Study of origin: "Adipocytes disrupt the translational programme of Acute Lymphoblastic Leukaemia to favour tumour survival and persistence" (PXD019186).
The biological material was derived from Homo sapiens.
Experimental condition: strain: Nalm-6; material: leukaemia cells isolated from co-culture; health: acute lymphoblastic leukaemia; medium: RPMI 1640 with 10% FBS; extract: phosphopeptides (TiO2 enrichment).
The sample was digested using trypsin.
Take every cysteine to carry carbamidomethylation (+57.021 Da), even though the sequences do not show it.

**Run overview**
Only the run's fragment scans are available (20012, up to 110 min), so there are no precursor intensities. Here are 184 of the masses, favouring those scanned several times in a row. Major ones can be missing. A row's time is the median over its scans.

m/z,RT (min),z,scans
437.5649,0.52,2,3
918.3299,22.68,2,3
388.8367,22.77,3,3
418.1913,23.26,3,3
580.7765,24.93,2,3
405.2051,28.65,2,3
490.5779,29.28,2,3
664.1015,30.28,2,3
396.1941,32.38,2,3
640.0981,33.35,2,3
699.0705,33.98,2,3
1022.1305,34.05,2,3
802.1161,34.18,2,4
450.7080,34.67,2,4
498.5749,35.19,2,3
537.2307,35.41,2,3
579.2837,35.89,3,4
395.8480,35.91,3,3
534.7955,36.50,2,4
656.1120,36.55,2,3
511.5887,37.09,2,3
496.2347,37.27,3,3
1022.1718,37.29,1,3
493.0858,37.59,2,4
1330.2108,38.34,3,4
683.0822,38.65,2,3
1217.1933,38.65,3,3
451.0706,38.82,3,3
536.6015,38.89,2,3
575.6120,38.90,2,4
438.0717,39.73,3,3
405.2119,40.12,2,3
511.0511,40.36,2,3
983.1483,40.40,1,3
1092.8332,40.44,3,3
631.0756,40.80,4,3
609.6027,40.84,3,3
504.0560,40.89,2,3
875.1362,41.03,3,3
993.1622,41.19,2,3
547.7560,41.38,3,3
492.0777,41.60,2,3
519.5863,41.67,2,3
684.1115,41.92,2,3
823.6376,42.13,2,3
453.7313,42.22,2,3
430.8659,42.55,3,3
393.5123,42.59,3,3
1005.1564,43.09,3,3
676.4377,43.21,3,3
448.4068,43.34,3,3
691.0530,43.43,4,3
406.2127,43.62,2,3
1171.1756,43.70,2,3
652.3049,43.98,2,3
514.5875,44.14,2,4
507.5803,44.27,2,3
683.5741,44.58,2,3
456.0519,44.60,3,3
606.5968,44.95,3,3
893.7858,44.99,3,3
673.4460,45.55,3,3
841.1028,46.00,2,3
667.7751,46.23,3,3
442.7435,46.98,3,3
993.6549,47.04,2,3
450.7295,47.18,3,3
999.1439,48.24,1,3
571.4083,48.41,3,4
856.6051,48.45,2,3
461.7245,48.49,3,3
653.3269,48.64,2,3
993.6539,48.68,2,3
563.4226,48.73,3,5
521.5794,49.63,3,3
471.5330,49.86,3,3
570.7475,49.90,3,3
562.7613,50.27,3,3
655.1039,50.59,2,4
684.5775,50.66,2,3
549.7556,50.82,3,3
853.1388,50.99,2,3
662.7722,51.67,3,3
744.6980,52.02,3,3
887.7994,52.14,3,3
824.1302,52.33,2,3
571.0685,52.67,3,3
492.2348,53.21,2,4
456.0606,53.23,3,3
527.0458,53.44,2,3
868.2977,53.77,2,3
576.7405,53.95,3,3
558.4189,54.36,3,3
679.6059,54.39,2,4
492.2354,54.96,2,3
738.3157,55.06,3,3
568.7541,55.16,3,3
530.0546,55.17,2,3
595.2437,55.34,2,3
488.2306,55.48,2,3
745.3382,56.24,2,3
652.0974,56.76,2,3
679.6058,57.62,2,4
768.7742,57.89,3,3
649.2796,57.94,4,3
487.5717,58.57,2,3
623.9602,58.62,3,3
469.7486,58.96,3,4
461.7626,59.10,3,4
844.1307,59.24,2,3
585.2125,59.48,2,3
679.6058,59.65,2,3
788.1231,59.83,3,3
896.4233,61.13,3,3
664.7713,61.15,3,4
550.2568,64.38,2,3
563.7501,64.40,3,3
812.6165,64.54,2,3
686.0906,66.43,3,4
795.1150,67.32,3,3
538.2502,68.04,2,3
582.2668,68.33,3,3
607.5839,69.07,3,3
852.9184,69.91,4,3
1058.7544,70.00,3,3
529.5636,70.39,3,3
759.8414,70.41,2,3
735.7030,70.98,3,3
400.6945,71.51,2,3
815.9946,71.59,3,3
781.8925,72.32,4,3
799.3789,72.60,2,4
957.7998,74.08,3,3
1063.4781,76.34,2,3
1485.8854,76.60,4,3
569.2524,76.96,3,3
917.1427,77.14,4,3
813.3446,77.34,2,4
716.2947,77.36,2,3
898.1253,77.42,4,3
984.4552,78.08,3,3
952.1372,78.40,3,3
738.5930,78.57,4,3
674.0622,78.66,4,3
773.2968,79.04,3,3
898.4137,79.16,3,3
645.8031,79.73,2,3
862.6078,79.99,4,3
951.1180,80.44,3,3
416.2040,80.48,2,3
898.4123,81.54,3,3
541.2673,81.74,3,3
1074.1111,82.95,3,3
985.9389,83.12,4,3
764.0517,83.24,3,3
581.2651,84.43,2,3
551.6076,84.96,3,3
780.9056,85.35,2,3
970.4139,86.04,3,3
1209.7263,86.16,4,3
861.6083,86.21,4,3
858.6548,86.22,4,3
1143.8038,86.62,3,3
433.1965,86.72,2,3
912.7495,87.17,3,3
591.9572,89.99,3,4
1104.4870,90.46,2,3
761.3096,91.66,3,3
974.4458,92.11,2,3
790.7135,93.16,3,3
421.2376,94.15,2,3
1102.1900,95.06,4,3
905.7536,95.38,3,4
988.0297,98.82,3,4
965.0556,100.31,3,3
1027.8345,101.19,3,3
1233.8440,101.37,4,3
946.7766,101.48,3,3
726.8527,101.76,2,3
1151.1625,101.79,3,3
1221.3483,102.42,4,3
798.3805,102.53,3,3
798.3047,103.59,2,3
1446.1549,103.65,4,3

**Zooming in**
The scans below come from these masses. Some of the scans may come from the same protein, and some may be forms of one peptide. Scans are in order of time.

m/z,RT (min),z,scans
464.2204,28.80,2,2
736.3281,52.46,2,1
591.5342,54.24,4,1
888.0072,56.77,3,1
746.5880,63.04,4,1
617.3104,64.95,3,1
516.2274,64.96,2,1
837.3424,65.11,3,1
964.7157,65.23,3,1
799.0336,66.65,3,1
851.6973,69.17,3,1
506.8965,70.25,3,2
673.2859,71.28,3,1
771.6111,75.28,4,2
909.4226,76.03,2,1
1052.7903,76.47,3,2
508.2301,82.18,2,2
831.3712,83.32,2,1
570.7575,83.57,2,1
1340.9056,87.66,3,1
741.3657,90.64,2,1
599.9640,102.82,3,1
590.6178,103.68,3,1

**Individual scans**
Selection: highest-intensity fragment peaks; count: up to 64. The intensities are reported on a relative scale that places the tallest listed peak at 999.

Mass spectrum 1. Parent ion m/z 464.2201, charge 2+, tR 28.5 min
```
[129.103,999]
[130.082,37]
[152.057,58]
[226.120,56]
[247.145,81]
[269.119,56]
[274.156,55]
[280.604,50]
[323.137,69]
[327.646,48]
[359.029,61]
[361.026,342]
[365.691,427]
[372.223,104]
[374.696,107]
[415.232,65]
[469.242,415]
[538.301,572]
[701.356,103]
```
Top candidate: KYPS[Phospho]PQK
Chance of being right: 90%
Peak labels:
372.22 → y3
129.10 → y1-H2O
538.30 → y5-H3PO4
701.36 → y6-H3PO4
274.16 → b2-H2O
415.23 → precursor-H3PO4²⁺

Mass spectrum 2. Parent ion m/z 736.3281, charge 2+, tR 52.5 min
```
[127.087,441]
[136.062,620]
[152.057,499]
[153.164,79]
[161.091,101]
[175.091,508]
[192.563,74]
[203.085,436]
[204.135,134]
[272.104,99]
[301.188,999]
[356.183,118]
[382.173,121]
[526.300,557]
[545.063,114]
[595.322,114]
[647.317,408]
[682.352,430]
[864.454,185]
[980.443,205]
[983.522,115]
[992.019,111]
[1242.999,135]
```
Top candidate: AMSTTSISS[Phospho]PQPGK
Chance of being right: 95%
Alternatives: AMSTTSIS[Phospho]SPQPGK 5%
Peak labels (top candidate):
204.14 → y2
301.19 → y3
526.30 → y5
980.44 → y9
203.09 → b2
595.32 → y6-H3PO4
682.35 → y7-H3PO4
983.52 → y10-H3PO4
272.10 → b3-H2O
175.09 → a2

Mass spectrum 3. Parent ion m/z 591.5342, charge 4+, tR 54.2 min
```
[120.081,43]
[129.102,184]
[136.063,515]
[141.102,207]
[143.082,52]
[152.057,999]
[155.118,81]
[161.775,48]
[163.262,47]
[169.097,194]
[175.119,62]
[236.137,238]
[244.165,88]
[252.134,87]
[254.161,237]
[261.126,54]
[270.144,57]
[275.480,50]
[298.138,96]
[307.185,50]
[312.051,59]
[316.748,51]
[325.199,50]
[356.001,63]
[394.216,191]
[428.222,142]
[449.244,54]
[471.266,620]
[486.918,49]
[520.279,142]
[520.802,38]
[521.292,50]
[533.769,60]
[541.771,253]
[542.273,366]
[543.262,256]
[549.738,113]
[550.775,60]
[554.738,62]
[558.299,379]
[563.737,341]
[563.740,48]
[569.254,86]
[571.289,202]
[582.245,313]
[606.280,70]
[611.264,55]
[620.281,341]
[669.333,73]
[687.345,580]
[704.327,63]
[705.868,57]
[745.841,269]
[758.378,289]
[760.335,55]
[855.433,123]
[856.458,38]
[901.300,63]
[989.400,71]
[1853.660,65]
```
Top candidate: RPAS[Phospho]PSSPEHLPATPAESPAQR
Chance of being right: 60%
Alternatives: RPASPSS[Phospho]PEHLPATPAESPAQR 35%; RPASPS[Phospho]SPEHLPATPAESPAQR 5%
Peak labels (top candidate):
175.12 → y1
471.27 → y4
236.14 → y4²⁺
558.30 → y5
687.35 → y6
758.38 → y7
855.43 → y8
428.22 → y8²⁺
254.16 → b2
325.20 → b3
989.40 → b9
563.74 → b10²⁺
620.28 → b11²⁺
704.33 → b13²⁺
669.33 → y6-H2O
307.19 → b3-H2O
394.22 → b4-H3PO4
554.74 → b10-H2O²⁺
571.29 → b11-H3PO4²⁺
705.87 → b14-H3PO4²⁺
745.84 → b14-H2O²⁺
141.10 → internal-PA-CO
169.10 → internal-PA
252.13 → internal-PAT-H2O
270.14 → internal-PAT
298.14 → internal-PAE

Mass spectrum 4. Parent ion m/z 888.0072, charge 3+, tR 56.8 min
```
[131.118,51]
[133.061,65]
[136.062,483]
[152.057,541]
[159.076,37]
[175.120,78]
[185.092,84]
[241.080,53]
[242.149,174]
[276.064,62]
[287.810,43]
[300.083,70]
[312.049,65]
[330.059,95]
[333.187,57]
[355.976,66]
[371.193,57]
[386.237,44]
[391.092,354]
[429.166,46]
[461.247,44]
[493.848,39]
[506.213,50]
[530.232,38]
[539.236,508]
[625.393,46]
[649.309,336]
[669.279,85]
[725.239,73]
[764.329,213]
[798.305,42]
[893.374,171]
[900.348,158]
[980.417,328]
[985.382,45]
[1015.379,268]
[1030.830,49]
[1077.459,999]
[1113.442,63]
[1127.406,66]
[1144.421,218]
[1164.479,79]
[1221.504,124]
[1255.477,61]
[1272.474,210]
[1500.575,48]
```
Top candidate: LQEEGGGS[Phospho]DEEETGSPSEDGMQSAR
Chance of being right: 70%
Alternatives: LQEEGGGSDEEET[Phospho]GSPSEDGMQSAR 25%
Peak labels (top candidate):
175.12 → y1
333.19 → y3
461.25 → y4
649.31 → y6
764.33 → y7
893.37 → y8
980.42 → y9
1077.46 → y10
539.24 → y10²⁺
1164.48 → y11
1221.50 → y12
242.15 → b2
371.19 → b3
530.23 → y10-H2O²⁺
1113.44 → b11-H3PO4
159.08 → internal-TG
185.09 → internal-SP

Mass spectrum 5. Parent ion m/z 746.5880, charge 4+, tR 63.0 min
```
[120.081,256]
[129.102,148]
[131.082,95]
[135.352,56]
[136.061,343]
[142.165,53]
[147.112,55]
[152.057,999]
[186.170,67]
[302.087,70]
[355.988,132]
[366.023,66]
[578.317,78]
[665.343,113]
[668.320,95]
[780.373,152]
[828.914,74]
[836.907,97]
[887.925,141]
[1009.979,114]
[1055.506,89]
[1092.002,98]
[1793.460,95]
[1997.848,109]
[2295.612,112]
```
Top candidate: SAS[Phospho]PTIEAQGTSPAHDNIAFQDSTSKDK
Chance of being right: 55%
Alternatives: S[Phospho]ASPTIEAQGTSPAHDNIAFQDSTSKDK 15%; SASPT[Phospho]IEAQGTSPAHDNIAFQDSTSKDK 10%; SASPTIEAQGTS[Phospho]PAHDNIAFQDSTSKDK 5%
Peak labels (top candidate):
147.11 → y1
578.32 → y5
665.34 → y6
780.37 → y7
1055.51 → y9
1009.98 → y19²⁺
129.10 → y1-H2O
668.32 → b7-H3PO4
131.08 → a2
120.08 → imm(F)

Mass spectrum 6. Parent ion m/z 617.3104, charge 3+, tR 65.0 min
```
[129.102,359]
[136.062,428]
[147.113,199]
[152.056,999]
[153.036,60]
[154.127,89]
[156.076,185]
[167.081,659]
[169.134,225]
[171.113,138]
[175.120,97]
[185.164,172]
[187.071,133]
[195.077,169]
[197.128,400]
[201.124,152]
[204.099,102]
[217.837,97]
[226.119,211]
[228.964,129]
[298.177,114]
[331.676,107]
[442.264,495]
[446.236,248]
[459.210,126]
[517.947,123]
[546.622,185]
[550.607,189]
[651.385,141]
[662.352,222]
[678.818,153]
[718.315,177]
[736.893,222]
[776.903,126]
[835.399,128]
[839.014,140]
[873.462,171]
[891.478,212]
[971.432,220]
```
Top candidate: LSPPVASGGIPHQS[Phospho]PPTK
Chance of being right: 65%
Alternatives: LSPPVAS[Phospho]GGIPHQSPPTK 20%
Peak labels (top candidate):
147.11 → y1
442.26 → y4
971.43 → y8
678.82 → y13²⁺
550.61 → y16³⁺
201.12 → b2
298.18 → b3
129.10 → y1-H2O
873.46 → y8-H3PO4

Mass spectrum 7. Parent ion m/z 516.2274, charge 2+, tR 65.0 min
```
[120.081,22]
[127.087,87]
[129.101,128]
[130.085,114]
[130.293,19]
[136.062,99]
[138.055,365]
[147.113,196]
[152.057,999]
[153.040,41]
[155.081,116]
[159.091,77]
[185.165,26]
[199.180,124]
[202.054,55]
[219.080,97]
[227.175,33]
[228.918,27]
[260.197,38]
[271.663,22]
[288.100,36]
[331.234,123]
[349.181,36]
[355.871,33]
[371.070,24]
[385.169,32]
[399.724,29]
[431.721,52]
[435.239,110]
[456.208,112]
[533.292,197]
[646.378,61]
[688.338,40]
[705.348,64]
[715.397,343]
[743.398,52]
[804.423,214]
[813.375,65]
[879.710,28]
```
Top candidate: AM[Oxidation]S[Phospho]LSDALK
Chance of being right: 99%
Peak labels:
147.11 → y1
260.20 → y2
331.23 → y3
533.29 → y5
646.38 → y6
813.38 → y7
219.08 → b2
129.10 → y1-H2O
130.09 → y1-NH3
715.40 → y7-H3PO4
431.72 → y8-H3PO4²⁺
155.08 → b2-CH4SO
288.10 → b3-H3PO4

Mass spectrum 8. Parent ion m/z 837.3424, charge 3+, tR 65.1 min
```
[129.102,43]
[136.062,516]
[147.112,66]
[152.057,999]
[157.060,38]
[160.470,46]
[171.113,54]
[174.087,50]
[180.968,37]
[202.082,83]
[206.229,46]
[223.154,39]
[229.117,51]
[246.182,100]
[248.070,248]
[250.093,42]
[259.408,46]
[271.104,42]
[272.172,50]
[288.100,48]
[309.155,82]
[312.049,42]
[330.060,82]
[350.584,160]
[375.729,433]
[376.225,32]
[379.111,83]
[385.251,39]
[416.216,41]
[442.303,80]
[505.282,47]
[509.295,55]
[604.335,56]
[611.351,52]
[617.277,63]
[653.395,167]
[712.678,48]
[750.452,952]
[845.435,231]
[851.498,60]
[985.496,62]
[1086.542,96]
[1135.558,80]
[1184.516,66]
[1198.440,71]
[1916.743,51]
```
Top candidate: SNS[Phospho]QSDSHDEEVS[Phospho]PTPPNPVVK
Chance of being right: 45%
Alternatives: SNSQS[Phospho]DSHDEEVS[Phospho]PTPPNPVVK 25%; SNSQSDS[Phospho]HDEEVS[Phospho]PTPPNPVVK 20%
Peak labels (top candidate):
147.11 → y1
246.18 → y2
442.30 → y4
653.40 → y6
750.45 → y7
375.73 → y7²⁺
851.50 → y8
202.08 → b2
129.10 → y1-H2O
509.30 → y10-H3PO4²⁺
271.10 → b3-H3PO4
174.09 → a2
309.16 → internal-PPN

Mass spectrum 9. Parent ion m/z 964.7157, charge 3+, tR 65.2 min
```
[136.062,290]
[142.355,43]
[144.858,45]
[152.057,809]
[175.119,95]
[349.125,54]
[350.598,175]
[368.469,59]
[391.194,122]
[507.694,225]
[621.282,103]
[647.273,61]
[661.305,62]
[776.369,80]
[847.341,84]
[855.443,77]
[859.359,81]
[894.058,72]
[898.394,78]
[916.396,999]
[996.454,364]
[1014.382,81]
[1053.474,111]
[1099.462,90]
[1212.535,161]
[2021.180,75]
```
Top candidate: RGPNYTSGYGTNSELS[Phospho]NPS[Phospho]ETESER
Chance of being right: 40%
Alternatives: RGPNYTSGYGTNS[Phospho]ELSNPS[Phospho]ETESER 30%; RGPNYTSGYGT[Phospho]NSELSNPS[Phospho]ETESER 15%
Peak labels (top candidate):
175.12 → y1
391.19 → y3
621.28 → y5
1014.38 → y8
507.69 → y8²⁺
776.37 → b7
996.45 → b9
1053.47 → b10
916.40 → y8-H3PO4

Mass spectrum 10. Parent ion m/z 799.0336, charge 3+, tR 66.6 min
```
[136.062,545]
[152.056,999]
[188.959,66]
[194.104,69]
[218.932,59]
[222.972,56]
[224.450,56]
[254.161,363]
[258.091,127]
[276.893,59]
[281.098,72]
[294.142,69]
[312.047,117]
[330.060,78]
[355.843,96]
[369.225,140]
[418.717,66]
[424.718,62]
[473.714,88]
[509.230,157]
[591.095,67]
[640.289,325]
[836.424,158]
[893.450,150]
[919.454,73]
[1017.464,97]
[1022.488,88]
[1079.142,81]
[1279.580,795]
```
Top candidate: RPGGSS[Phospho]PLNAVPCEGPPGSEPPR
Chance of being right: 70%
Alternatives: RPGGS[Phospho]SPLNAVPCEGPPGSEPPR 20%
Peak labels (top candidate):
369.23 → y3
836.42 → y8
418.72 → y8²⁺
893.45 → y9
1022.49 → y10
1279.58 → y12
640.29 → y12²⁺
254.16 → b2
473.71 → b9²⁺
1017.46 → b10
509.23 → b10²⁺
424.72 → b9-H3PO4²⁺
258.09 → internal-PC

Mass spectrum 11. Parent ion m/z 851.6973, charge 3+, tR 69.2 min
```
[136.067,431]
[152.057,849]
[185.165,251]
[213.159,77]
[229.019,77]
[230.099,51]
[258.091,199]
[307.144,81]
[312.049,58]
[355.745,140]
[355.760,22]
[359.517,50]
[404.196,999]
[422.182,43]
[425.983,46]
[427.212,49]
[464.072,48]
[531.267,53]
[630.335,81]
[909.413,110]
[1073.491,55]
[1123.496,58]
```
Top candidate: VLCTRPSGNS[Phospho]AEEYYENVPCK
Chance of being right: 35%
Alternatives: VLCTRPS[Phospho]GNSAEEYYENVPCK 35%; VLCTRPSGNSAEEY[Phospho]YENVPCK 10%; VLCT[Phospho]RPSGNSAEEYYENVPCK 5%
Peak labels (top candidate):
307.14 → y2
404.20 → y3
909.41 → y7
213.16 → b2
630.34 → b5
185.17 → a2
258.09 → internal-PC
531.27 → internal-LCTR

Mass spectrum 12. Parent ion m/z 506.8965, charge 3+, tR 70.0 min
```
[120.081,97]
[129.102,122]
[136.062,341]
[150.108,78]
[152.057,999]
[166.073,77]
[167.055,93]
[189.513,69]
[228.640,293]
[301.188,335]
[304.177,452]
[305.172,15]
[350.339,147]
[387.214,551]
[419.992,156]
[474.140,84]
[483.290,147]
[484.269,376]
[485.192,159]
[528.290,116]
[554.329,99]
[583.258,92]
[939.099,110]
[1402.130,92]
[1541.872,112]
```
Top candidate: RFT[Phospho]PPSTALS[Phospho]PGK
Chance of being right: 98%
Peak labels:
301.19 → y3
304.18 → b2
485.19 → b3
129.10 → y1-H2O
483.29 → y5-H3PO4
554.33 → y6-H3PO4
387.21 → b3-H3PO4
484.27 → b4-H3PO4
120.08 → imm(F)

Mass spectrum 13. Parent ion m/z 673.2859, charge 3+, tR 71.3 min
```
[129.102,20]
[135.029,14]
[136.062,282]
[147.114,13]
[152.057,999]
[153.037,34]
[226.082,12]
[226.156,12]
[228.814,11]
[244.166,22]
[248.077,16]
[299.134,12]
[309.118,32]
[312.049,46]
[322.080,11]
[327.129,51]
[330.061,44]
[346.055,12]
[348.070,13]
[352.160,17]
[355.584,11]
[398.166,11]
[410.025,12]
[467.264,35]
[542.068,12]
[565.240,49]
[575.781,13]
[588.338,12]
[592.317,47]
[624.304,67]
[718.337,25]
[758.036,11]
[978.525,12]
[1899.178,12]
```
Top candidate: [Gln->pyro-Glu]-QNTASPGS[Phospho]PVNSHLPGS[Phospho]PK
Chance of being right: 60%
Alternatives: [Gln->pyro-Glu]-QNTASPGSPVNS[Phospho]HLPGS[Phospho]PK 20%; [Gln->pyro-Glu]-QNTAS[Phospho]PGSPVNSHLPGS[Phospho]PK 5%
Peak labels (top candidate):
147.11 → y1
244.17 → y2
565.24 → y5
226.08 → b2
327.13 → b3
398.17 → b4
129.10 → y1-H2O
226.16 → y2-H2O
467.26 → y5-H3PO4
718.34 → y14-H3PO4²⁺
309.12 → b3-H2O
299.13 → a3

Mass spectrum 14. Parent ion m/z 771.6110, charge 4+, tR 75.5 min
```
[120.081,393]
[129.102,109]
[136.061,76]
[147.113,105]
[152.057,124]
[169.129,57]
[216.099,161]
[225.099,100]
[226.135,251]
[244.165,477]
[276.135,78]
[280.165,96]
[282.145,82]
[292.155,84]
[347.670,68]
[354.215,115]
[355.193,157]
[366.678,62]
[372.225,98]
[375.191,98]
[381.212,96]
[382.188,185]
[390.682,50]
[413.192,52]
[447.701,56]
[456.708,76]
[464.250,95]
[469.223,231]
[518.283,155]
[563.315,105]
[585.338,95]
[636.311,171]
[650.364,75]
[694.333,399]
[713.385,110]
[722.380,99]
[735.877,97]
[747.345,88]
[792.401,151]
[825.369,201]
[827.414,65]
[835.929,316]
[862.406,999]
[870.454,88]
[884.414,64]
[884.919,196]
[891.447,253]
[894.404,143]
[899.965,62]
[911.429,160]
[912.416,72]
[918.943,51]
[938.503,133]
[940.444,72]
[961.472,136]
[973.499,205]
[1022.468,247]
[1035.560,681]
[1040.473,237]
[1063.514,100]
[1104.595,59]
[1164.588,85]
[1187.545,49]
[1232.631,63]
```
Top candidate: MIHSPQMSQFQSLTHQS[Phospho]PPQQNVQPK
Chance of being right: 90%
Alternatives: MIHSPQMSQFQSLT[Phospho]HQSPPQQNVQPK 5%
Peak labels (top candidate):
147.11 → y1
244.17 → y2
372.23 → y3
585.34 → y5
713.39 → y6
938.50 → y8
1035.56 → y9
518.28 → y9²⁺
884.92 → y15²⁺
382.19 → b3
469.22 → b4
694.33 → b6
347.67 → b6²⁺
825.37 → b7
413.19 → b7²⁺
912.42 → b8
456.71 → b8²⁺
1040.47 → b9
1187.55 → b10
129.10 → y1-H2O
354.22 → y3-H2O
355.19 → y3-NH3
1104.60 → y10-H3PO4
1232.63 → y11-H3PO4
735.88 → y13-H3PO4²⁺
835.93 → y15-H3PO4²⁺
899.97 → y16-H3PO4²⁺
940.44 → y16-NH3²⁺
973.50 → y17-H3PO4²⁺
894.40 → b8-H2O
447.70 → b8-H2O²⁺
884.41 → a8
216.10 → internal-SQ
225.10 → internal-HS
276.14 → internal-QF
120.08 → imm(F)

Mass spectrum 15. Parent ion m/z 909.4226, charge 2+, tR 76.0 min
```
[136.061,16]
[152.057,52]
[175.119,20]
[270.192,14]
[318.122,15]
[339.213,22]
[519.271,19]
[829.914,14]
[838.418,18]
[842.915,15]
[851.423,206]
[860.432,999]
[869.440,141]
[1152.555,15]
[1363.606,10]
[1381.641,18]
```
Top candidate: RLS[Phospho]TQFTAANELACR
Chance of being right: 85%
Peak labels:
175.12 → y1
519.27 → y4
1152.56 → y10
1381.64 → y12
270.19 → b2
318.12 → y2-NH3
339.21 → b3-H3PO4
860.43 → precursor-H3PO4²⁺

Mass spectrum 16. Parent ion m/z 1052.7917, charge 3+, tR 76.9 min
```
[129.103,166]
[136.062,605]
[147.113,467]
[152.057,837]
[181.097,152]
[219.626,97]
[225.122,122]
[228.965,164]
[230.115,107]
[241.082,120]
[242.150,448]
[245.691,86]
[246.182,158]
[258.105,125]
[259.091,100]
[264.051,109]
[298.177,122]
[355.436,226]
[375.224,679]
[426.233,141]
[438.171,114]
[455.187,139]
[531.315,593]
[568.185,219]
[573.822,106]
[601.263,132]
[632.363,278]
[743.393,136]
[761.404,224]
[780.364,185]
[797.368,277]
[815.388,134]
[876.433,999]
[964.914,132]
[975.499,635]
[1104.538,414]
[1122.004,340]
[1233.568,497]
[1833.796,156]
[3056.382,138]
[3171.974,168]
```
Top candidate: IQENTQTPTVQEES[Phospho]EEEEVDETGVEVK
Chance of being right: 60%
Alternatives: IQENTQTPT[Phospho]VQEESEEEEVDETGVEVK 20%; IQENTQT[Phospho]PTVQEESEEEEVDETGVEVK 5%
Peak labels (top candidate):
147.11 → y1
246.18 → y2
375.22 → y3
531.32 → y5
632.36 → y6
761.40 → y7
876.43 → y8
975.50 → y9
1104.54 → y10
242.15 → b2
815.39 → b7
129.10 → y1-H2O
743.39 → y7-H2O
225.12 → b2-NH3
230.12 → internal-TQ
241.08 → internal-EE-H2O
259.09 → internal-EE
298.18 → internal-PTV
426.23 → internal-PTVQ

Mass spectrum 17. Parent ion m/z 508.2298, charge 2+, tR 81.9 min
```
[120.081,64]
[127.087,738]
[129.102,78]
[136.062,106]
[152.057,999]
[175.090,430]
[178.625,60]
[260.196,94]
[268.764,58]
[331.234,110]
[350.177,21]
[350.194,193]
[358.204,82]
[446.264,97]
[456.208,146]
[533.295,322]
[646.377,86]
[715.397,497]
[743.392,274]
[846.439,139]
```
Relative to scan 7, the neutral mass is about 16.00 Da lighter. Recurring here: scan 7's y2, y3, y5 and y6.
Top candidate: AMS[Phospho]LSDALK
Chance of being right: 99%
Peak labels:
260.20 → y2
331.23 → y3
446.26 → y4
533.30 → y5
646.38 → y6
129.10 → y1-H2O
715.40 → y7-H3PO4
358.20 → y7-H3PO4²⁺
846.44 → y8-H3PO4
175.09 → a2

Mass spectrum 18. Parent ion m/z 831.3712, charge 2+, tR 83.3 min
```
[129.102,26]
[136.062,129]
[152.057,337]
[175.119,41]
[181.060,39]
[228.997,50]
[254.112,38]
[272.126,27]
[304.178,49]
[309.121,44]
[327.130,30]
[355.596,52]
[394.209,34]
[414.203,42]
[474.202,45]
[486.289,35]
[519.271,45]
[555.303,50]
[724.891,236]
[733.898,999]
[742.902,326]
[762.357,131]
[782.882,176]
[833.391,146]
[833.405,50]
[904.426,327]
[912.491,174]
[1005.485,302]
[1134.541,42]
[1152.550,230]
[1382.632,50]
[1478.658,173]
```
Against scan 15, this peptide measures about 156.10 Da lighter. Shared peaks include scan 15's y1, y4 and y10.
Top candidate: LS[Phospho]TQFTAANELACR
Chance of being right: 75%
Alternatives: LST[Phospho]QFTAANELACR 25%
Peak labels (top candidate):
175.12 → y1
519.27 → y4
762.36 → y6
833.39 → y7
904.43 → y8
1005.49 → y9
1152.55 → y10
1134.54 → y10-H2O
474.20 → internal-ELAC

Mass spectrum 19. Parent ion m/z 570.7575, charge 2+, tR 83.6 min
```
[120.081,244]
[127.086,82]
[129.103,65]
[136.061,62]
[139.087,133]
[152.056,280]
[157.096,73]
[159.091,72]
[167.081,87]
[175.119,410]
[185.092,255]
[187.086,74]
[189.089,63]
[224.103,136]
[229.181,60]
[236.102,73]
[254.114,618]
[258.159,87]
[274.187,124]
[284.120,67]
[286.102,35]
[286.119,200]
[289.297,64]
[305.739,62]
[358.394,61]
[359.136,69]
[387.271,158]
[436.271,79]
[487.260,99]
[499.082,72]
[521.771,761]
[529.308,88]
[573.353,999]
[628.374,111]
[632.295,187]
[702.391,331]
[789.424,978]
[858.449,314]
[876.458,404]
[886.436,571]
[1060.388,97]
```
Top candidate: S[Phospho]PSSEWLVR
Chance of being right: 99%
Peak labels:
175.12 → y1
274.19 → y2
387.27 → y3
573.35 → y4
702.39 → y5
789.42 → y6
876.46 → y7
487.26 → y8²⁺
858.45 → y7-H2O
167.08 → b2-H3PO4
254.11 → b3-H3PO4
521.77 → precursor-H3PO4²⁺
157.10 → internal-PS-CO
185.09 → internal-PS
159.09 → imm(W)

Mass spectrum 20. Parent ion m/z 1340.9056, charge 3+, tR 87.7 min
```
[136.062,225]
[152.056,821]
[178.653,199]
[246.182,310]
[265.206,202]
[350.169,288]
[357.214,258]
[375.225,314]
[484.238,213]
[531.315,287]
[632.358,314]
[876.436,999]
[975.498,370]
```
Top candidate: VQGEAVSNIQENTQT[Phospho]PTVQEES[Phospho]EEEEVDETGVEVK
Chance of being right: 15%
Alternatives: VQGEAVS[Phospho]NIQENTQT[Phospho]PTVQEESEEEEVDETGVEVK 15%; VQGEAVSNIQENT[Phospho]QT[Phospho]PTVQEESEEEEVDETGVEVK 5%; VQGEAVSNIQENTQT[Phospho]PT[Phospho]VQEESEEEEVDETGVEVK 5%
Peak labels (top candidate):
246.18 → y2
375.23 → y3
531.32 → y5
632.36 → y6
876.44 → y8
975.50 → y9
357.21 → y3-H2O

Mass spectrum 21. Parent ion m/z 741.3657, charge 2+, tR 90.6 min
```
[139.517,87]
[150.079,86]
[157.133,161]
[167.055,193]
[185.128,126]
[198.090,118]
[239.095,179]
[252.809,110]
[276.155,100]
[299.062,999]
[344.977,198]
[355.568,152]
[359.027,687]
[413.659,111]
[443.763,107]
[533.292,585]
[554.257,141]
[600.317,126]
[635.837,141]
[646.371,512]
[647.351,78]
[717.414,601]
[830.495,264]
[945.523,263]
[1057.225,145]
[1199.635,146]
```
Top candidate: LAS[Phospho]GGADLALGSIEK
Chance of being right: 99%
Peak labels:
276.16 → y2
533.29 → y5
646.37 → y6
717.41 → y7
830.50 → y8
945.52 → y9
185.13 → b2
600.32 → y13-H3PO4²⁺
635.84 → y14-H3PO4²⁺
554.26 → b7-H3PO4
157.13 → a2

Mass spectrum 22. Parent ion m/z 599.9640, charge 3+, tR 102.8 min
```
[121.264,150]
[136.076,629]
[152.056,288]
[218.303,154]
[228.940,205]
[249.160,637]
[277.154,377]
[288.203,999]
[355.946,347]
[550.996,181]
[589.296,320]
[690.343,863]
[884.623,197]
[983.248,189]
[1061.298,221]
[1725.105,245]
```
Top candidate: LYIGNLS[Phospho]PAVTADDLR
Chance of being right: 90%
Peak labels:
288.20 → y2
589.30 → y5
690.34 → y6
277.15 → b2
249.16 → a2
136.08 → imm(Y)

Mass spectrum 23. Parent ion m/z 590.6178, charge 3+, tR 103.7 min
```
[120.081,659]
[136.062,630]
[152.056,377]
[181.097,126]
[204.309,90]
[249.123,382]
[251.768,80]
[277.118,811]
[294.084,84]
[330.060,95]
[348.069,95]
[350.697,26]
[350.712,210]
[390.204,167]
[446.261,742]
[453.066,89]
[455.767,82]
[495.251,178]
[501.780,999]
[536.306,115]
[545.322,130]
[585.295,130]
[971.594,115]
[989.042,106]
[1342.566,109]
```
Top candidate: FELLPT[Phospho]PPLS[Phospho]PSRR
Chance of being right: 70%
Alternatives: FELLPT[Phospho]PPLSPS[Phospho]RR 20%
Peak labels (top candidate):
495.25 → y8²⁺
277.12 → b2
390.20 → b3
446.26 → y8-H3PO4²⁺
585.30 → y10-H3PO4²⁺
249.12 → a2
120.08 → imm(F)

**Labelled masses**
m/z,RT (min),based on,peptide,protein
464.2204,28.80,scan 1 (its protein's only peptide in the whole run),KYPS[Phospho]PQK,RBM27 (rests on one peptide)
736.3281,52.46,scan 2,AMSTTSISS[Phospho]PQPGK (site uncertain),DBNL
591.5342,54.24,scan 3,RPAS[Phospho]PSSPEHLPATPAESPAQR (site uncertain),SUDS3
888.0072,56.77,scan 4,LQEEGGGS[Phospho]DEEETGSPSEDGMQSAR (site uncertain),PWP1
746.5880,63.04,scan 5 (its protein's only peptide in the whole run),SAS[Phospho]PTIEAQGTSPAHDNIAFQDSTSKDK (site uncertain),IRAG2 (rests on one peptide)
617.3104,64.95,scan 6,LSPPVASGGIPHQS[Phospho]PPTK (site uncertain),SPEN
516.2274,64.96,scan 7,AM[Oxidation]S[Phospho]LSDALK,PLIN1
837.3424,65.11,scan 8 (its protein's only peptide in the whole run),SNS[Phospho]QSDSHDEEVS[Phospho]PTPPNPVVK (site uncertain),PRKAR1B (rests on one peptide)
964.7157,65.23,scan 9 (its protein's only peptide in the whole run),RGPNYTSGYGTNSELS[Phospho]NPS[Phospho]ETESER (site uncertain),FXR1 (rests on one peptide)
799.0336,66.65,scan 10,RPGGSS[Phospho]PLNAVPCEGPPGSEPPR (site uncertain),PRRC2A
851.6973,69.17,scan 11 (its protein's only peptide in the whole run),VLCTRPSGNS[Phospho]AEEYYENVPCK (site uncertain),GCSAM (rests on one peptide)
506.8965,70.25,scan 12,RFT[Phospho]PPSTALS[Phospho]PGK,RUNX1
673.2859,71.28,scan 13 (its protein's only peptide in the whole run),[Gln->pyro-Glu]-QNTASPGS[Phospho]PVNSHLPGS[Phospho]PK (site uncertain),PSD4 (rests on one peptide)
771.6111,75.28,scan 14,MIHSPQMSQFQSLTHQS[Phospho]PPQQNVQPK (site uncertain),BRD4
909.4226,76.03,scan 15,RLS[Phospho]TQFTAANELACR,PLIN1
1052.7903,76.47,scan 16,IQENTQTPTVQEES[Phospho]EEEEVDETGVEVK (site uncertain),NACA (or a close relative)
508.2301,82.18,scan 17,AMS[Phospho]LSDALK,PLIN1
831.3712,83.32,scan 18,LS[Phospho]TQFTAANELACR (site uncertain),PLIN1
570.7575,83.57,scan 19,S[Phospho]PSSEWLVR,GPATCH2L
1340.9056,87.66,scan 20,VQGEAVSNIQENTQT[Phospho]PTVQEES[Phospho]EEEEVDETGVEVK (only a guess),"NACA, if the peptide is right"
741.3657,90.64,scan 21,LAS[Phospho]GGADLALGSIEK,PLIN1
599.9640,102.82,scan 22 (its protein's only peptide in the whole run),LYIGNLS[Phospho]PAVTADDLR,IGF2BP2 (rests on one peptide)
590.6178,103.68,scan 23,FELLPT[Phospho]PPLS[Phospho]PSRR (site uncertain),MYC

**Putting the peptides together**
- Scans 7, 15, 17, 18 and 21: 4 peptides of Perilipin-1 (PLIN1, O60240). These scans cover residues 79-93, 172-186 and 380-388 of its 522 residues.